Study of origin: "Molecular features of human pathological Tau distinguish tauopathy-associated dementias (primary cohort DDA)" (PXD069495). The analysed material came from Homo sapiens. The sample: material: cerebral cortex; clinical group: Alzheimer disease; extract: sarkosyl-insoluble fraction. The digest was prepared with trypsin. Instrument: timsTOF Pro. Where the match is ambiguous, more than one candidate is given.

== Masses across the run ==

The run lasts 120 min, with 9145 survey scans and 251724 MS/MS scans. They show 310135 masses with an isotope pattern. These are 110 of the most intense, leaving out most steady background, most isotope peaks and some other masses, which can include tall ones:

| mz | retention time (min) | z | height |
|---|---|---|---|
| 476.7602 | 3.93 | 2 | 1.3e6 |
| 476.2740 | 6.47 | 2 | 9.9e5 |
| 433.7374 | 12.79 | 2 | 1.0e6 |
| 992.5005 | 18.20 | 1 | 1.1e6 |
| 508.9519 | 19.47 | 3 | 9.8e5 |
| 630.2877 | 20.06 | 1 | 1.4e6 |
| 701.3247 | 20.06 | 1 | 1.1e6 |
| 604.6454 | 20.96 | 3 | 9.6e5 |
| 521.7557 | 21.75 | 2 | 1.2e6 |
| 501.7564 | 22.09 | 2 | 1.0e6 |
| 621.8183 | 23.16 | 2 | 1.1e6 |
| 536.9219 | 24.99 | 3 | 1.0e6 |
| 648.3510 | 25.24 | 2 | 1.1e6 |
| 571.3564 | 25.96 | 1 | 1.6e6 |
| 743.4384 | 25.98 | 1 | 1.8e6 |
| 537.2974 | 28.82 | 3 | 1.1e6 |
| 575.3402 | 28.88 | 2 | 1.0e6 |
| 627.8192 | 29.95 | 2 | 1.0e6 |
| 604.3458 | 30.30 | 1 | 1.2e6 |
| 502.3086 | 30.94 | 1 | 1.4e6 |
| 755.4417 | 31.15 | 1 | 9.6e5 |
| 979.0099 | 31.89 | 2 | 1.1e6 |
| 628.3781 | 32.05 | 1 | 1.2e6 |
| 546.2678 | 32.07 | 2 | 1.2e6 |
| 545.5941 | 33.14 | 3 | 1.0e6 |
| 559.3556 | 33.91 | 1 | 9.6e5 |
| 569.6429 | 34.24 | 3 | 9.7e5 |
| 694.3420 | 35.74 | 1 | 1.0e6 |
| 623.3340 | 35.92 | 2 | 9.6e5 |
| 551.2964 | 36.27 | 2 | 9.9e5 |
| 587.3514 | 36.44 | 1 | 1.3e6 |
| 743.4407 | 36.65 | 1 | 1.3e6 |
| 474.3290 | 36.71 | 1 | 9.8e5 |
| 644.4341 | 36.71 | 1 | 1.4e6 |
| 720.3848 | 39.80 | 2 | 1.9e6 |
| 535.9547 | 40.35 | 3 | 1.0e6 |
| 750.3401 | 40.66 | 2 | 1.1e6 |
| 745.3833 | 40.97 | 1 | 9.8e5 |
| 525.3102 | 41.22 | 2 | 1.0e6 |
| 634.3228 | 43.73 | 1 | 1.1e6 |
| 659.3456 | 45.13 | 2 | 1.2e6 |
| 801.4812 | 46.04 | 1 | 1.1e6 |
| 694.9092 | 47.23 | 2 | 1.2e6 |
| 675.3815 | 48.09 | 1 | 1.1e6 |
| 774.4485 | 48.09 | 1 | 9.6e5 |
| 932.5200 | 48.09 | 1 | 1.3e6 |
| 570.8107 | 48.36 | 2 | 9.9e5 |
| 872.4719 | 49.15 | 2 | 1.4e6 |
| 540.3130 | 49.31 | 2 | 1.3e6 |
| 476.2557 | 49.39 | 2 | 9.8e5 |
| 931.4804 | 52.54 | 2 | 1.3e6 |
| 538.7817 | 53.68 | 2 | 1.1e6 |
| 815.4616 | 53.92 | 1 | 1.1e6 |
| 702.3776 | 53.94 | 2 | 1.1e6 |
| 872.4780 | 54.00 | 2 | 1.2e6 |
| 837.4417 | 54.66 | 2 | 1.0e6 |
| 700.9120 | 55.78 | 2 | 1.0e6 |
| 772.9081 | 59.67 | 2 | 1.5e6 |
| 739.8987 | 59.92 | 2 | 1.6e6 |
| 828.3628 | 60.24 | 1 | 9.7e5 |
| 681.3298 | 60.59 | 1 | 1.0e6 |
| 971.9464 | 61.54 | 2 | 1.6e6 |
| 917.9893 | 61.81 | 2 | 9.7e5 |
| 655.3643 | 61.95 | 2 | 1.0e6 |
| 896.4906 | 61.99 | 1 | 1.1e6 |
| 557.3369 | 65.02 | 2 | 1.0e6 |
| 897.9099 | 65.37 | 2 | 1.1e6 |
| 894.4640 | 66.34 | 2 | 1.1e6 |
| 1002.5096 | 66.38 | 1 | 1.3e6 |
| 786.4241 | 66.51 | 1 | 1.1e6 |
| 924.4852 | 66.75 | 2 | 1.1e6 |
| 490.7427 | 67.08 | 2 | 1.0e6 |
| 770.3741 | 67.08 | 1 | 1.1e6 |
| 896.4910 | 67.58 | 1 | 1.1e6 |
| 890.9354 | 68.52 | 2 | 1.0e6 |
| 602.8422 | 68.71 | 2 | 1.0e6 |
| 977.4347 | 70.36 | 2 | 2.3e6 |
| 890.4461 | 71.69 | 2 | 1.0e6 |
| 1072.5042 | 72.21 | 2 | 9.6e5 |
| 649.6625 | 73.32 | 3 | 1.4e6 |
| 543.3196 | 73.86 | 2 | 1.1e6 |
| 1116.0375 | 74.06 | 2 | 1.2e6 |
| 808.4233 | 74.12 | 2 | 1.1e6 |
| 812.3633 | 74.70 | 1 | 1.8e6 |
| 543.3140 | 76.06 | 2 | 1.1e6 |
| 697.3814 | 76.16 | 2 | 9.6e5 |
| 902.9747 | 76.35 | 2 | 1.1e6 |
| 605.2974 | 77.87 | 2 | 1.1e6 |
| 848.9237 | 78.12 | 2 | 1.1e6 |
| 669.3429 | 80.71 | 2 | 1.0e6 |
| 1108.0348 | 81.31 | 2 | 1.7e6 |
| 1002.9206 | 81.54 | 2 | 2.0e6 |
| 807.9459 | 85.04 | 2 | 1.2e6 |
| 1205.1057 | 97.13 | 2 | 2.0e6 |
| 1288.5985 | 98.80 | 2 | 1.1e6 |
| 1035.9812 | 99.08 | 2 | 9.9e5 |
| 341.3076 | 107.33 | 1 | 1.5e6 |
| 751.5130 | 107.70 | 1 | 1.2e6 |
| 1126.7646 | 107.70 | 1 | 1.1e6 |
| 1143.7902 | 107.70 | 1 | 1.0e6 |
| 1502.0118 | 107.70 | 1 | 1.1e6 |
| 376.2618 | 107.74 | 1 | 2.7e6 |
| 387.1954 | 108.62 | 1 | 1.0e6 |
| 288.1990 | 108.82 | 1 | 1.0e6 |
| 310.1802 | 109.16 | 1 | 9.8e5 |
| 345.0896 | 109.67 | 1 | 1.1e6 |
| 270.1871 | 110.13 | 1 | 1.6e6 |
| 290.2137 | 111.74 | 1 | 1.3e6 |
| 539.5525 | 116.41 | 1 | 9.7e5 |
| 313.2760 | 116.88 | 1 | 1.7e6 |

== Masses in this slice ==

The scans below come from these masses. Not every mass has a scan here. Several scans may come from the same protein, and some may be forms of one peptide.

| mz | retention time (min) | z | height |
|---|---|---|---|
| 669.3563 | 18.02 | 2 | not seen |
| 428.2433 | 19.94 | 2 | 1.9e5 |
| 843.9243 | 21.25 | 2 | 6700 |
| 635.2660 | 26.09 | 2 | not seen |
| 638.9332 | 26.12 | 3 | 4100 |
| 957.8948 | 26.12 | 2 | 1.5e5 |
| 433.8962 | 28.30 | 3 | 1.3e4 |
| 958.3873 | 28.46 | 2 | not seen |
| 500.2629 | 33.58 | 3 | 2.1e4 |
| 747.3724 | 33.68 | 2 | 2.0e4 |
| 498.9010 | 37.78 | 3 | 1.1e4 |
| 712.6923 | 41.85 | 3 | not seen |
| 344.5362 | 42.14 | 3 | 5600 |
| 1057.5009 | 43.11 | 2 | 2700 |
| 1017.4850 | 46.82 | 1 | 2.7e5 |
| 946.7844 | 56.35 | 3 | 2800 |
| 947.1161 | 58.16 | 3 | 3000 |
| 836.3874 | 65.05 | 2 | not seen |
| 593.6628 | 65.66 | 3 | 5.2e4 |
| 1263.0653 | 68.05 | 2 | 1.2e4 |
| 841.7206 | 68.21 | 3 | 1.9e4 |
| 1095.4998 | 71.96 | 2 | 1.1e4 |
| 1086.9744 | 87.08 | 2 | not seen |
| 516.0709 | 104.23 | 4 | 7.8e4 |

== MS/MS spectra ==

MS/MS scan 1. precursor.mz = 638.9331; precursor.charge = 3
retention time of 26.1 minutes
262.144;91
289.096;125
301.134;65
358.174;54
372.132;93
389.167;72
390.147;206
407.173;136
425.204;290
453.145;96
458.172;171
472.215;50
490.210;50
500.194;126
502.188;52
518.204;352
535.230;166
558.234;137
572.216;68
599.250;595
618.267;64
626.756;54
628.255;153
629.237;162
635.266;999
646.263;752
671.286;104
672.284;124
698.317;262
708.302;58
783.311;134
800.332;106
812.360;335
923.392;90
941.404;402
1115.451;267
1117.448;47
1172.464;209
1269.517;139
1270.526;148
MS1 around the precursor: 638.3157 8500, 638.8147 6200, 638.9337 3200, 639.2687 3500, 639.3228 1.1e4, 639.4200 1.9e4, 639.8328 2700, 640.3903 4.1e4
Suggested sequence: C(pam)NTQQPGC(pam)ENVC(pam)YDK (0.99)
Peak annotations: y10^2 at 635.27 | b5 at 646.26 | y4 at 599.25 | y7 at 941.40 | b4 at 518.20 | y6 at 812.36 | y3 at 425.20 | y8 at 1115.45 | y5 at 698.32 | y9 at 1172.46 | b3 at 390.15 | internal PGC(pam)E at 458.17 | b5-NH3 at 629.24 | b5-H2O at 628.26 | y10+i at 1270.53 | y10 at 1269.52 | y8^2 at 558.23 | b7-NH3 at 783.31 | b4-H2O at 500.19 | b2 at 289.10 | b7 at 800.33 | internal PGC(pam)ENV at 671.29 | internal C(pam)YD at 453.15 | b3-H2O at 372.13 | y2 at 262.14 | y7-H2O at 923.39 | internal PGC(pam)EN at 572.22 | a5 at 618.27 | y10-NH3^2 at 626.76 | internal TQQ at 358.17 | internal NTQQ at 472.22 | a4 at 490.21

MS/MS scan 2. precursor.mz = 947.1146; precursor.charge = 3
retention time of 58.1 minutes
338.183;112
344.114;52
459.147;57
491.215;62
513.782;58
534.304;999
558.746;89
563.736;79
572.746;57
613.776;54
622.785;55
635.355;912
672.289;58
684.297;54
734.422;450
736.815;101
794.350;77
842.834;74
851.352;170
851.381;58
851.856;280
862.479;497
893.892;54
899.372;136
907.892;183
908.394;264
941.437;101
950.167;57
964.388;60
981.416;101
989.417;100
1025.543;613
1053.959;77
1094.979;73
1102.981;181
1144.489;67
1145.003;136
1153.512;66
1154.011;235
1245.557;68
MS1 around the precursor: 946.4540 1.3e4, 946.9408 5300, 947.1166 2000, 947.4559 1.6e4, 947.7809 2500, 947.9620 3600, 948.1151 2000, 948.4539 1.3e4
Suggested sequence: QATAHC(pam)PNSYVNN(deam)NDIYQVTPVYR (0.45); or QATAHC(pam)PNSYVN(deam)NNDIYQVTPVYR (0.35); or QATAHC(pam)PNSYVNNN(deam)DIYQVTPVYR (0.05)
Peak annotations (first sequence): y4 at 534.30 | y5 at 635.36 | y8 at 1025.54 | y7 at 862.48 | y6 at 734.42 | b15^2+i at 851.86 | b16^2+i at 908.39 | b16^2 at 907.89 | b19^2 at 1102.98 | b15^2 at 851.35 | b16-NH3^2 at 899.37 | b20-NH3^2 at 1145.00 | y2 at 338.18 | b9 at 981.42 | b13^2 at 736.82 | precursor-NH3^3 at 941.44 | b17^2 at 989.42 | b10-H2O^2 at 563.74 | b15-NH3^2 at 842.83 | b10 at 1144.49 | b20^2 at 1153.51 | b9^2 at 491.22 | b9-NH3 at 964.39 | internal NN(deam)ND at 459.15 | b10^2 at 572.75

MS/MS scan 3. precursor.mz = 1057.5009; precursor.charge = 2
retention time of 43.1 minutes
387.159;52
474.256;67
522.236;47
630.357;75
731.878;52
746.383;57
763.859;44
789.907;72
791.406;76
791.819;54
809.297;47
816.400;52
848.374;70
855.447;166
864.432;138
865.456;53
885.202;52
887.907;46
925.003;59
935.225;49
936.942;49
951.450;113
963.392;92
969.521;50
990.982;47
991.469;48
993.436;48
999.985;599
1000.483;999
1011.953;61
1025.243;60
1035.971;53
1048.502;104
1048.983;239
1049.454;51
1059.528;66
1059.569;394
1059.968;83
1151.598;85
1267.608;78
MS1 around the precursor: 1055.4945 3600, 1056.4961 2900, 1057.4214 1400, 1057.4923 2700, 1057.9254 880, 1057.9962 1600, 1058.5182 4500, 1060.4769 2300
Suggested sequence: DPC(pam)PHQVDC(pam)FLSRPTEK (0.90)
Peak annotations: y16^2+i at 1000.48 | y16^2 at 999.99 | precursor-NH3^2 at 1048.98 | y14^2 at 864.43 | y15^2 at 951.45 | precursor-H2O^2 at 1048.50 | b8 at 963.39 | y9 at 1151.60 | y5 at 630.36 | b7 at 848.37 | y4 at 474.26 | y16-NH3^2 at 991.47 | internal C(pam)FLS at 522.24 | y16-H2O^2 at 990.98

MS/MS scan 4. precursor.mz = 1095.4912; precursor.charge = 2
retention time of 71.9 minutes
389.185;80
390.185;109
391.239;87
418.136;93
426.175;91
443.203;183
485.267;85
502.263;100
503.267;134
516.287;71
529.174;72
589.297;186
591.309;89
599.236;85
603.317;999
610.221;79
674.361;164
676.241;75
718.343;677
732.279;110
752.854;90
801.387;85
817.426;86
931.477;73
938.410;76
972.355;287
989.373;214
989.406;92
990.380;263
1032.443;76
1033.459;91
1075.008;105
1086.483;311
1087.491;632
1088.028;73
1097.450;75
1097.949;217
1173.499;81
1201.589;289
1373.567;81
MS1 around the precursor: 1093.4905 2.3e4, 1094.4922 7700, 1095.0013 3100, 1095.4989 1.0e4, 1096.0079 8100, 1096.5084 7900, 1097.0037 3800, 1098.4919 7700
Suggested sequence: QWQC(pam)DQEPC(pam)LVDPDMIK (0.99)
Peak annotations: y5 at 603.32 | y6 at 718.34 | precursor-H2O^2 at 1086.48 | y10 at 1201.59 | b7-NH3 at 972.36 | b7+i at 990.38 | b7 at 989.37 | b3 at 443.20 | b5 at 732.28 | internal QC(pam)D at 418.14 | b3-NH3 at 426.18 | y3 at 391.24 | y7 at 817.43 | b4-H2O at 599.24 | b10 at 1373.57 | y15^2 at 938.41

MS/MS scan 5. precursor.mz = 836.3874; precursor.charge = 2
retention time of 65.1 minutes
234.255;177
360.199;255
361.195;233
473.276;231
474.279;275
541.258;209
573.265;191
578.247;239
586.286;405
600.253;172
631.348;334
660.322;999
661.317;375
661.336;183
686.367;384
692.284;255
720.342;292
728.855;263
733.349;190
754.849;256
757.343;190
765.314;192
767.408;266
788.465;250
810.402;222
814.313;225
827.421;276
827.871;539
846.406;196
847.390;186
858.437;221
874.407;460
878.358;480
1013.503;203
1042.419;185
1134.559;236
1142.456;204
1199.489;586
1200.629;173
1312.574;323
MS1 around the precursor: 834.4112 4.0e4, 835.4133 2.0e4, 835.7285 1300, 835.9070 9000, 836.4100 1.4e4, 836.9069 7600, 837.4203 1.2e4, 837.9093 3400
Suggested sequence: YPVLGTYWDNC(pam)NR (0.99)
Peak annotations: y9 at 1199.49 | precursor-NH3^2 at 827.87 | y6 at 878.36 | b6 at 631.35 | y10 at 1312.57 | y12^2 at 754.85 | b3 at 360.20 | y5 at 692.28 | b4 at 473.28 | y8 at 1142.46 | y9^2 at 600.25

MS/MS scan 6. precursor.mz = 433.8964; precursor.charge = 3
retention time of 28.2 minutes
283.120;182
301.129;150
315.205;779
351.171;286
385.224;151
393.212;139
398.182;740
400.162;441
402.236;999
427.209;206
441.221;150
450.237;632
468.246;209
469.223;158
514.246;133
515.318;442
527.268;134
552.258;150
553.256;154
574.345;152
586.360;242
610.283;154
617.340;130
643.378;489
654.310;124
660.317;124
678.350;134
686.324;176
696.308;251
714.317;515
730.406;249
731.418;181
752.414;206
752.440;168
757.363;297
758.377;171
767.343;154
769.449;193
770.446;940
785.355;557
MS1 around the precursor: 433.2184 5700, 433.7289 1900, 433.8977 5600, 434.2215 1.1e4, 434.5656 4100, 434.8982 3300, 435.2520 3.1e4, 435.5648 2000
Suggested sequence: PYHATSGALSPAK (0.99)
Peak annotations: y4 at 402.24 | y3 at 315.21 | b3 at 398.18 | b8 at 785.36 | b7 at 714.32 | y7 at 643.38 | y5 at 515.32 | a8 at 757.36 | b7-H2O at 696.31 | y8 at 730.41 | y6 at 586.36 | a7 at 686.32 | b4 at 469.22 | b8-H2O at 767.34 | internal YH at 301.13 | b5-H2O at 552.26

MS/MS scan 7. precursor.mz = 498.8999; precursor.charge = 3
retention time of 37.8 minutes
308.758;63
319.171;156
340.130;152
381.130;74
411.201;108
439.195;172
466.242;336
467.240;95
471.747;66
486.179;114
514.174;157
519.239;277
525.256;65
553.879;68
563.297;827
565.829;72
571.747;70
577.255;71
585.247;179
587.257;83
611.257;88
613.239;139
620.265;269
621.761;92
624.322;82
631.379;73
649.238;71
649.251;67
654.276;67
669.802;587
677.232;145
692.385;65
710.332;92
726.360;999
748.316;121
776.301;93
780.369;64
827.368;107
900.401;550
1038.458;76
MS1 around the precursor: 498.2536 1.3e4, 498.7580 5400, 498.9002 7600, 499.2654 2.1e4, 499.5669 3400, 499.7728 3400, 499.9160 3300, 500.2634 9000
Suggested sequence: GVVSDHC(pam)YPFSGR (0.99)
Peak annotations: y6 at 726.36 | y5 at 563.30 | y11^2 at 669.80 | y7 at 900.40 | y4 at 466.24 | y8^2 at 519.24 | y10^2 at 620.27 | internal VSDH at 439.20 | internal SDHC(pam) at 514.17 | y3 at 319.17 | y12-H2O^2 at 710.33 | y10-H2O^2 at 611.26

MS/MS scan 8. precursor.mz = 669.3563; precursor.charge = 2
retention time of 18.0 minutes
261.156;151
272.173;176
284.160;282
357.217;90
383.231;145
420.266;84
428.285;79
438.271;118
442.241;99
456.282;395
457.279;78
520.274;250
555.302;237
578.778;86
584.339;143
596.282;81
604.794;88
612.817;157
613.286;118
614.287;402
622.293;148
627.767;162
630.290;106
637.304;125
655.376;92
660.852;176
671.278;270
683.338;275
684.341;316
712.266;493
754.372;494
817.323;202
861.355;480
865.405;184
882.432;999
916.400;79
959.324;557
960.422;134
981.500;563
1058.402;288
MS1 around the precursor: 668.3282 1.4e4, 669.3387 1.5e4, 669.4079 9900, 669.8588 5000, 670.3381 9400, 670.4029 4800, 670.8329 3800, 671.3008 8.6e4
Suggested sequence: LDKVQAYSTAGGK (0.99)
Peak annotations: y9 at 882.43 | y10 at 981.50 | y8 at 754.37 | b4 at 456.28 | y7 at 683.34 | y6 at 520.27 | y11^2 at 555.30 | y9-NH3 at 865.41 | precursor-NH3^2 at 660.85 | y12^2 at 612.82 | y3 at 261.16 | b5 at 584.34 | b4-H2O at 438.27 | b6 at 655.38 | b3 at 357.22 | a4 at 428.29

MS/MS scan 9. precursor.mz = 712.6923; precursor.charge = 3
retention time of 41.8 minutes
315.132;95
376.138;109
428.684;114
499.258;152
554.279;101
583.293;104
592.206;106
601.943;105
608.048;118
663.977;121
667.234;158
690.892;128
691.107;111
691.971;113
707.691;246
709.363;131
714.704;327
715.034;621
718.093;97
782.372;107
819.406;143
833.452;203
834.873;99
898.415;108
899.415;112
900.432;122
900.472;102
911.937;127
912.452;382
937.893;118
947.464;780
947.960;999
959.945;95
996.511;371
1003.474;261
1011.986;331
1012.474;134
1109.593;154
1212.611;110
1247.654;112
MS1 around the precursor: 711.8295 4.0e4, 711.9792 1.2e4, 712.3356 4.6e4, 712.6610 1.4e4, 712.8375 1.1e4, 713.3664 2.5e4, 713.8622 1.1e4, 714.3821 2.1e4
Suggested sequence: IEAGQYNNHLYGTSVQSVR (0.90)
Peak annotations: y17^2+i at 947.96 | y17^2 at 947.46 | y9 at 996.51 | y18^2 at 1011.99 | y18-NH3^2 at 1003.47 | y8 at 833.45 | y10 at 1109.59 | y14^2 at 819.41 | y16^2 at 911.94

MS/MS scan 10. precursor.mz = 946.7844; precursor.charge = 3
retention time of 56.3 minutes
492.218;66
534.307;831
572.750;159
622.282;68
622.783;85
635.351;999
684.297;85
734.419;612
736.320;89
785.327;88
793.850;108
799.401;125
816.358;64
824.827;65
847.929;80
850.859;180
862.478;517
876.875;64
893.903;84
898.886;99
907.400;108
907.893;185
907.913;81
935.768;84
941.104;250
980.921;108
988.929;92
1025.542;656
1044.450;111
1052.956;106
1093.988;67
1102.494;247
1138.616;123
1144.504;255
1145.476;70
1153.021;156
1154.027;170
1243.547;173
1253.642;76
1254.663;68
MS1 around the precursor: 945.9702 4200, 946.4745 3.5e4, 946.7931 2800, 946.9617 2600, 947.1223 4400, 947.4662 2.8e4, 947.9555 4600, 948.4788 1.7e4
Suggested sequence: QATAHC(pam)PNSYVNNNDIYQVTPVYR (0.90)
Peak annotations: y5 at 635.35 | y4 at 534.31 | y8 at 1025.54 | y6 at 734.42 | y7 at 862.48 | precursor-NH3^3 at 941.10 | b19^2 at 1102.49 | b15^2 at 850.86 | b11 at 1243.55 | b10^2 at 572.75 | b20^2 at 1153.02 | y9 at 1138.62 | b18-NH3^2 at 1044.45 | b16^2 at 907.40 | b18^2 at 1052.96 | b16-NH3^2 at 898.89 | b17^2 at 988.93 | b13^2 at 736.32 | b11^2+i at 622.78 | y14^2 at 847.93 | y10 at 1253.64 | b11^2 at 622.28 | b19-NH3^2 at 1093.99 | b5-NH3 at 492.22

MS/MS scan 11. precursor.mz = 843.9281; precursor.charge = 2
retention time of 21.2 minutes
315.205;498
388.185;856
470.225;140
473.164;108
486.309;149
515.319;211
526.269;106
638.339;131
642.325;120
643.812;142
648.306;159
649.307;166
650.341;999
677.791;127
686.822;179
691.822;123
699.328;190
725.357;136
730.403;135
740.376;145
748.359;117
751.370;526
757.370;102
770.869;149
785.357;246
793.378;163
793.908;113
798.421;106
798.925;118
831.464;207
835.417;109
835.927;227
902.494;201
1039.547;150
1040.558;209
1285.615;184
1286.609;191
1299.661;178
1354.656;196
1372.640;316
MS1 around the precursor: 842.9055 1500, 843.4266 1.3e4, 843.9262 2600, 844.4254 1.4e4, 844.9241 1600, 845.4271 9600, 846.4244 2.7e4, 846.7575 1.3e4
Compared with scan 6, the neutral mass is about 387.17 Da heavier. Shared peaks include scan 6's y3, y5 and y8. Moved by the same mass: that scan's b3 to 785.36 (b7 here).
Suggested sequence: GKSDPYHATSGALSPAK (0.99)
Peak annotations: y13^2 at 650.34 | b4 at 388.19 | y15^2 at 751.37 | y3 at 315.21 | b14 at 1372.64 | b7 at 785.36 | y5 at 515.32 | y9 at 831.46 | y10 at 902.49 | b14-H2O at 1354.66 | b13+i at 1286.61 | y14-NH3^2 at 699.33 | b13 at 1285.62 | b14^2 at 686.82 | y13 at 1299.66 | b6 at 648.31 | y11 at 1039.55 | b16^2 at 770.87 | b9-H2O^2 at 470.23 | y8 at 730.40 | precursor-NH3^2 at 835.42

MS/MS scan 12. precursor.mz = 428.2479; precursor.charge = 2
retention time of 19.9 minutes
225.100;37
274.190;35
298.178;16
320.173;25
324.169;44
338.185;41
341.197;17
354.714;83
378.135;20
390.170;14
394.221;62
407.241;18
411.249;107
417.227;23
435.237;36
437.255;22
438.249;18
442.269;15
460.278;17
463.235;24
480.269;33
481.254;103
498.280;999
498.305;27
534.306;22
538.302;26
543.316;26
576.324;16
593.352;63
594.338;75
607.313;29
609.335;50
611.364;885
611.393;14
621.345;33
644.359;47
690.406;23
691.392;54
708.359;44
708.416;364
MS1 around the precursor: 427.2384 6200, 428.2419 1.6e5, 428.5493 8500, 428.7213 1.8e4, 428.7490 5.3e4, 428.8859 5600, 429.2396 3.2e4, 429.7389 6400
Suggested sequence: FPISHVR (0.99)
Peak annotations: y4 at 498.28 | y5 at 611.36 | y6 at 708.42 | y3 at 411.25 | y4-NH3 at 481.25 | y6^2 at 354.71 | y5-NH3 at 594.34 | y5-H2O at 593.35 | y3-NH3 at 394.22 | y6-NH3 at 691.39 | internal SHV at 324.17 | internal ISH at 338.19 | internal SH at 225.10 | internal PISH at 435.24 | y2 at 274.19 | y4-H2O at 480.27 | internal ISH-H2O at 320.17 | y6-H2O at 690.41 | internal PISHV at 534.31 | internal ISHV at 437.26 | internal PIS at 298.18

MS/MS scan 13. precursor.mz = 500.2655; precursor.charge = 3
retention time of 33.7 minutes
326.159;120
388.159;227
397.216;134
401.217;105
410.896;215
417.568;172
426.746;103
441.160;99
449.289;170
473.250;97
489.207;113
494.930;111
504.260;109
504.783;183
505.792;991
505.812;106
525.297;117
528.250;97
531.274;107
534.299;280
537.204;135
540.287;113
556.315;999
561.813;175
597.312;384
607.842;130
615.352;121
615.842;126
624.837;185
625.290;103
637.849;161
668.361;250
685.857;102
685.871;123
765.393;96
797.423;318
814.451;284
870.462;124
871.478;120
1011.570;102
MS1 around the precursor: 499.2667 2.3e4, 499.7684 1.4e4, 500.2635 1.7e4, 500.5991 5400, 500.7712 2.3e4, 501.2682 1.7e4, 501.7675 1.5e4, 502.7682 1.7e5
Suggested sequence: YSHTPVSLGRPER (0.99)
Peak annotations: y10^2 at 556.32 | y9^2 at 505.79 | y5-NH3 at 597.31 | y7-NH3 at 797.42 | y7 at 814.45 | y12^2 at 668.36 | b3 at 388.16 | y11^2 at 624.84 | y11-H2O^2 at 615.84 | b4 at 489.21 | y4-NH3 at 540.29 | y3 at 401.22

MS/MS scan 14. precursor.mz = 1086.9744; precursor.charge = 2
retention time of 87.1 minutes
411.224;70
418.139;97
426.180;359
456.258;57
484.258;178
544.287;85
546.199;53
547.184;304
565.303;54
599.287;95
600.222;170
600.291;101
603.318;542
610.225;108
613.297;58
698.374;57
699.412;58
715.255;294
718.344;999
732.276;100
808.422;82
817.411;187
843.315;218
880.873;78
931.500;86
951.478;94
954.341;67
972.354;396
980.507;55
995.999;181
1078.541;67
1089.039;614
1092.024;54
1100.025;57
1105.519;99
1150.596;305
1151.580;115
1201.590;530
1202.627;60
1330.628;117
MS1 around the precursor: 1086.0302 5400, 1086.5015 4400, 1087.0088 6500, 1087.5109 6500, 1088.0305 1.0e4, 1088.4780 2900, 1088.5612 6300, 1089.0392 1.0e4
Against scan 4, this peptide measures about 17.03 Da lighter. The peaks in common include that scan's y5, y6, y7 and y10. Shifted by that mass: that scan's b3 to 426.18, b5 to 715.26, b7 to 972.35.
Suggested sequence: (pyro)-QWQC(pam)DQEPC(pam)LVDPDMIK (0.99)
Peak annotations: y6 at 718.34 | y5 at 603.32 | y10 at 1201.59 | b7 at 972.35 | b3 at 426.18 | internal C(pam)DQE at 547.18 | b5 at 715.26 | b6 at 843.32 | y7 at 817.41 | internal PC(pam)LV at 484.26 | b4 at 600.22 | y11 at 1330.63 | internal QC(pam)D at 418.14 | internal PC(pam)LVD at 599.29 | b7-H2O at 954.34 | internal QC(pam)DQ at 546.20

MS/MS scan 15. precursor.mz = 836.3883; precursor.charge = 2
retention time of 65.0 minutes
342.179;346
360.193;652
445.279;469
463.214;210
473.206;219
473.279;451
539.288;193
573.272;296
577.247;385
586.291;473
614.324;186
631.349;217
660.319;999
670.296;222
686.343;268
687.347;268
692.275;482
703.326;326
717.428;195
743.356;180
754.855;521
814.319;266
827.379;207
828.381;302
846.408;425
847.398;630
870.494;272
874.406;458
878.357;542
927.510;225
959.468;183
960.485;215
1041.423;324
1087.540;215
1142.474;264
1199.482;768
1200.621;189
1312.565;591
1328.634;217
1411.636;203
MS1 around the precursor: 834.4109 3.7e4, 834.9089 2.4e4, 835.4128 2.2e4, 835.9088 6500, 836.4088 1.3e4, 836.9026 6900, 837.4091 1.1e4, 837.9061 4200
The same precursor as scan 5 and at about the same time. The peaks in common include that scan's b4, b6, y5, y6, y8, y9, y10 and y12^2.
Suggested sequence: YPVLGTYWDNC(pam)NR (0.99)
Peak annotations: y9 at 1199.48 | b3 at 360.19 | y10 at 1312.57 | y6 at 878.36 | y12^2 at 754.86 | y5 at 692.28 | a4 at 445.28 | b4 at 473.28 | y4 at 577.25 | b3-H2O at 342.18 | y7 at 1041.42 | y8 at 1142.47 | b6 at 631.35 | y3 at 463.21 | precursor-H2O^2 at 827.38 | y11 at 1411.64

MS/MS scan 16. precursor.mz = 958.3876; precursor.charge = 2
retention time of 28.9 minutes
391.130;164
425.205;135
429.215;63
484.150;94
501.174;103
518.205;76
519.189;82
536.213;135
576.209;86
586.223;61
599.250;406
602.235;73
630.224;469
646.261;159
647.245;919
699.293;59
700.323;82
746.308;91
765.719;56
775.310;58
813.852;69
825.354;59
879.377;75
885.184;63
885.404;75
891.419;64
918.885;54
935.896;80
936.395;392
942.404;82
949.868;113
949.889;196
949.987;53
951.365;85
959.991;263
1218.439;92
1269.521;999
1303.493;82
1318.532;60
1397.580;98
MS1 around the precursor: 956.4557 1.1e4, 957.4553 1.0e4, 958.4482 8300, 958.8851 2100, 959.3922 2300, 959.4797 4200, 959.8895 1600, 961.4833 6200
Against scan 1, the neutral mass is about 0.98 Da heavier. Recurring here: that scan's y3, y4 and y10. Shifted by that mass: that scan's b3 to 391.13, b4 to 519.19, b5 to 647.25.
Suggested sequence: C(pam)N(deam)TQQPGC(pam)ENVC(pam)YDK (0.98)
Peak annotations: y10 at 1269.52 | b5 at 647.25 | b5-NH3 at 630.22 | y4 at 599.25 | b3 at 391.13 | y3 at 425.21 | precursor-NH3^2 at 949.87 | b4-H2O at 501.17 | y11 at 1397.58 | b10 at 1218.44 | b4 at 519.19 | y13^2 at 813.85 | y11^2 at 699.29

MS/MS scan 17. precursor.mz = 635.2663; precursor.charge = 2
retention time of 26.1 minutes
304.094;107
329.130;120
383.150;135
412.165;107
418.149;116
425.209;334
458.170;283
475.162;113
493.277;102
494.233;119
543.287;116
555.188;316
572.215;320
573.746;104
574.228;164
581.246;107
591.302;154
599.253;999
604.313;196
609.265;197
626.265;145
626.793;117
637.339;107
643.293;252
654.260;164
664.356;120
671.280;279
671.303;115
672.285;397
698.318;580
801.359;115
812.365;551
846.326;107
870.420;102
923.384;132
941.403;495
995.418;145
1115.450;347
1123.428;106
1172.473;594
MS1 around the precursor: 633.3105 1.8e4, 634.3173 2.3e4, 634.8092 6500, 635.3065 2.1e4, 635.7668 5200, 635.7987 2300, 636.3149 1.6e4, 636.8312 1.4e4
Relative to scan 1, the neutral mass is about 645.26 Da lighter. Shared peaks include scan 1's y3, y4, y5, y6, y7, y8 and y9.
Suggested sequence: PGC(pam)ENVC(pam)YDK (0.99)
Peak annotations: y4 at 599.25 | y9 at 1172.47 | y5 at 698.32 | y6 at 812.37 | y7 at 941.40 | y8 at 1115.45 | y3 at 425.21 | b5 at 572.22 | b5-NH3 at 555.19 | b4 at 458.17 | b6 at 671.28 | b6-NH3 at 654.26 | precursor-H2O^2 at 626.27 | y7-H2O at 923.38 | b3 at 329.13 | internal GC(pam)EN at 475.16 | internal C(pam)E at 304.09 | y4-H2O at 581.25 | b9 at 1123.43

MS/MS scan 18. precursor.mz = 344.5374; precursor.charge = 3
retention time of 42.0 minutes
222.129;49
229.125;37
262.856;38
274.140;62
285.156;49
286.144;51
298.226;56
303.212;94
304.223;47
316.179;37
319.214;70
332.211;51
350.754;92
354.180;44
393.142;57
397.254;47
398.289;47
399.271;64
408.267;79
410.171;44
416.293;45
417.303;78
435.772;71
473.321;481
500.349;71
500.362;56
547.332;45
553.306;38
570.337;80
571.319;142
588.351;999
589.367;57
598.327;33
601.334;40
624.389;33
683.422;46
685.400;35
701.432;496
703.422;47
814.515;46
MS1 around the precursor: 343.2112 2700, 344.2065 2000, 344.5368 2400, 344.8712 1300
Suggested sequence: unknown

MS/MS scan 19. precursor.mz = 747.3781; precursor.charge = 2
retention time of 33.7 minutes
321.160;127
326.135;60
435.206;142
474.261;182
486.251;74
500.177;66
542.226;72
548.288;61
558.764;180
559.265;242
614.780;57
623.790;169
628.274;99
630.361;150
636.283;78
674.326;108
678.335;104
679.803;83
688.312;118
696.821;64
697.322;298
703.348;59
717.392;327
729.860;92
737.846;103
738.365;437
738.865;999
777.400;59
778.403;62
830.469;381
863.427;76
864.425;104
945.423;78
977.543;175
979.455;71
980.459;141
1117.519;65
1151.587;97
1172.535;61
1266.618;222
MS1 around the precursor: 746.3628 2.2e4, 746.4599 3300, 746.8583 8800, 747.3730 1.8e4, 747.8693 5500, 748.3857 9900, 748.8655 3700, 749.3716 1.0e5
Relative to scan 3, the neutral mass is about 620.25 Da lighter. Recurring here: that scan's y4, y5 and y9.
Suggested sequence: QVDC(pam)FLSRPTEK (0.99)
Peak annotations: precursor-NH3^2 at 738.87 | precursor-H2O^2 at 738.37 | y7 at 830.47 | y6 at 717.39 | y10 at 1266.62 | y4 at 474.26 | y8 at 977.54 | y5 at 630.36 | internal C(pam)FL at 435.21 | b11^2 at 674.33 | y9 at 1151.59 | b4-NH3 at 500.18 | b3-NH3 at 326.14

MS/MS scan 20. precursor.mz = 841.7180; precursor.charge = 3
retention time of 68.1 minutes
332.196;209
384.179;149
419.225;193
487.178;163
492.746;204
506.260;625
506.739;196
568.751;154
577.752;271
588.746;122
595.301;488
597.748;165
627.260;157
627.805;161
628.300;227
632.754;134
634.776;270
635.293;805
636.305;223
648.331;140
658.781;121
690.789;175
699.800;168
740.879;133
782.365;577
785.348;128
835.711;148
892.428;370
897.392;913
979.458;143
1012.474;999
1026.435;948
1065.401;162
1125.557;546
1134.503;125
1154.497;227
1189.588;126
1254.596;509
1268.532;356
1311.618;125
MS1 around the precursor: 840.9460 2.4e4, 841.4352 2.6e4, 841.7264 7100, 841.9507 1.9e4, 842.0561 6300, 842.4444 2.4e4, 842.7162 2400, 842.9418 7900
Suggested sequence: YAYFN(deam)GC(pam)SSPTAPLSPM(ox)SPPGYK (0.55)
Peak annotations: y11^2 at 595.30 | y8 at 892.43 | b9 at 1065.40 | precursor-H2O^3 at 835.71 | y9 at 979.46 | y6 at 648.33 | y11 at 1189.59

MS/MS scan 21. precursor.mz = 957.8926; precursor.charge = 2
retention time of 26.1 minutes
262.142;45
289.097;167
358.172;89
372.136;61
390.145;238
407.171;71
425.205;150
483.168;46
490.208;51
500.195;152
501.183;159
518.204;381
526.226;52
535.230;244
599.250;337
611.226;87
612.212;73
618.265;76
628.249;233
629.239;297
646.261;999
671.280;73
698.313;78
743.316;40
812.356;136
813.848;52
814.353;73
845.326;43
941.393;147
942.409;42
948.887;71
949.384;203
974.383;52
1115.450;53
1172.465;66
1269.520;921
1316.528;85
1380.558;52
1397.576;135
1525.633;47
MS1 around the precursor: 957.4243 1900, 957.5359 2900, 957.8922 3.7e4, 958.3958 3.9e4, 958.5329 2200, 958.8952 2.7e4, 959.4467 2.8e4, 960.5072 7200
The same neutral mass as scan 1, in a different charge state and at about the same time. The peaks in common include scan 1's y3, y4, y5, y6, y7, y8, y9 and y10.
Suggested sequence: C(pam)NTQQPGC(pam)ENVC(pam)YDK (0.99)
Peak annotations: b5 at 646.26 | y10 at 1269.52 | b4 at 518.20 | y4 at 599.25 | b5-NH3 at 629.24 | b3 at 390.15 | b5-H2O at 628.25 | precursor-NH3^2 at 949.38 | b2 at 289.10 | b4-NH3 at 501.18 | b4-H2O at 500.20 | y3 at 425.21 | y7 at 941.39 | y6 at 812.36 | y11 at 1397.58 | internal TQQ at 358.17 | b11 at 1316.53 | y5 at 698.31 | a5 at 618.27 | y13^2+i at 814.35 | internal PGC(pam)ENV at 671.28 | precursor-H2O^2 at 948.89 | y9 at 1172.47 | b3-H2O at 372.14 | y8 at 1115.45 | y11-NH3 at 1380.56 | b8 at 974.38 | y13^2 at 813.85 | a4 at 490.21 | y12 at 1525.63 | y2 at 262.14 | b6 at 743.32

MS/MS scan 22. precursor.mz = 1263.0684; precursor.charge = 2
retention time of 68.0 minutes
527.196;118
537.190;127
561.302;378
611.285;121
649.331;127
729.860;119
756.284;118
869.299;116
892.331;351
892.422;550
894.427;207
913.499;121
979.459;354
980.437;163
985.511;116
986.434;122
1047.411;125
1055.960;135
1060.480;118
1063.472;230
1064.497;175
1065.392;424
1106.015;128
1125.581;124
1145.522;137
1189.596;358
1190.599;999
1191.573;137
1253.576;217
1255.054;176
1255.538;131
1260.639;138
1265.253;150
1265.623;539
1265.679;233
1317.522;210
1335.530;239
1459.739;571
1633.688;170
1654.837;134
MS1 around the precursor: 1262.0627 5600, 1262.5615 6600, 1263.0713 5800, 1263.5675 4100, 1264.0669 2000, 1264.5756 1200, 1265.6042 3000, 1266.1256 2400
Suggested sequence: YAYFN(deam)GC(pam)SSPTAPLSPM(ox)SPPGYK picked at isotope +2 (0.90)
Peak annotations: y11+i at 1190.60 | y8 at 892.42 | b9 at 1065.39 | y5 at 561.30 | y11 at 1189.60 | y9 at 979.46 | y20^2 at 1063.47 | precursor-NH3^2 at 1253.58 | b12-NH3 at 1317.52 | y12 at 1260.64 | y14^2 at 729.86

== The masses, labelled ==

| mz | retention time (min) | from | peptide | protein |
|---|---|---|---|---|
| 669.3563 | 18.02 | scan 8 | LDKVQAYSTAGGK | GJA1 |
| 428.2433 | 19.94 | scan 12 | FPISHVR | GJA1 (or a close relative) |
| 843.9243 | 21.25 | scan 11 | GKSDPYHATSGALSPAK | GJA1 |
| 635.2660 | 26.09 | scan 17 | PGC(pam)ENVC(pam)YDK | GJA1 |
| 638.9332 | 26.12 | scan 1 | C(pam)NTQQPGC(pam)ENVC(pam)YDK | GJA1 |
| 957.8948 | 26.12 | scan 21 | C(pam)NTQQPGC(pam)ENVC(pam)YDK | GJA1 |
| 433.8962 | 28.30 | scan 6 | PYHATSGALSPAK | GJA1 |
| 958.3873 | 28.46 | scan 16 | C(pam)N(deam)TQQPGC(pam)ENVC(pam)YDK | GJA1 |
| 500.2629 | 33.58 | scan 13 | YSHTPVSLGRPER | TINAGL1 |
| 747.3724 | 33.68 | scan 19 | QVDC(pam)FLSRPTEK | GJA1 |
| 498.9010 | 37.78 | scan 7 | GVVSDHC(pam)YPFSGR | TINAGL1 |
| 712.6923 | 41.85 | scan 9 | IEAGQYNNHLYGTSVQSVR | DLG1 |
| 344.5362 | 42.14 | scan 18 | unknown | - |
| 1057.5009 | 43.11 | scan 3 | DPC(pam)PHQVDC(pam)FLSRPTEK | GJA1 |
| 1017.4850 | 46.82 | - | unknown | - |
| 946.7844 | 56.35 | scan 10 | QATAHC(pam)PNSYVNNNDIYQVTPVYR | TINAGL1 |
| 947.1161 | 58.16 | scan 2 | QATAHC(pam)PNSYVNN(deam)NDIYQVTPVYR (site uncertain) | TINAGL1 |
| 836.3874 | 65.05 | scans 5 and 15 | YPVLGTYWDNC(pam)NR | TINAGL1 |
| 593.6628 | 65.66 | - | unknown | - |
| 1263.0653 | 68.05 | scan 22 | YAYFN(deam)GC(pam)SSPTAPLSPM(ox)SPPGYK picked at isotope +2 | GJA1 |
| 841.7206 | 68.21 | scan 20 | YAYFN(deam)GC(pam)SSPTAPLSPM(ox)SPPGYK (uncertain) | GJA1, if the peptide is right |
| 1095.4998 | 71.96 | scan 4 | QWQC(pam)DQEPC(pam)LVDPDMIK | TINAGL1 |
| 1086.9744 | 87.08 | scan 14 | (pyro)-QWQC(pam)DQEPC(pam)LVDPDMIK | TINAGL1 |
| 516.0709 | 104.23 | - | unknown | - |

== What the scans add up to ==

- Scans 1, 3, 6, 8, 11, 12, 16, 17, 19, 21 and 22: 9 peptides of Gap junction alpha-1 protein (GJA1, P17302). These scans cover residues 11-23, 54-68, 70-76, 190-206, 242-258 and 265-287 of its 382 residues. 1 of the peptides could also come from a close relative. Scan 20 may belong here too.
- Scans 2, 4, 5, 7, 10, 13, 14 and 15: 5 peptides of Tubulointerstitial nephritis antigen-like (TINAGL1, Q9GZM7). These scans cover residues 112-124, 132-148, 286-298, 322-345 and 381-393 of its 467 residues.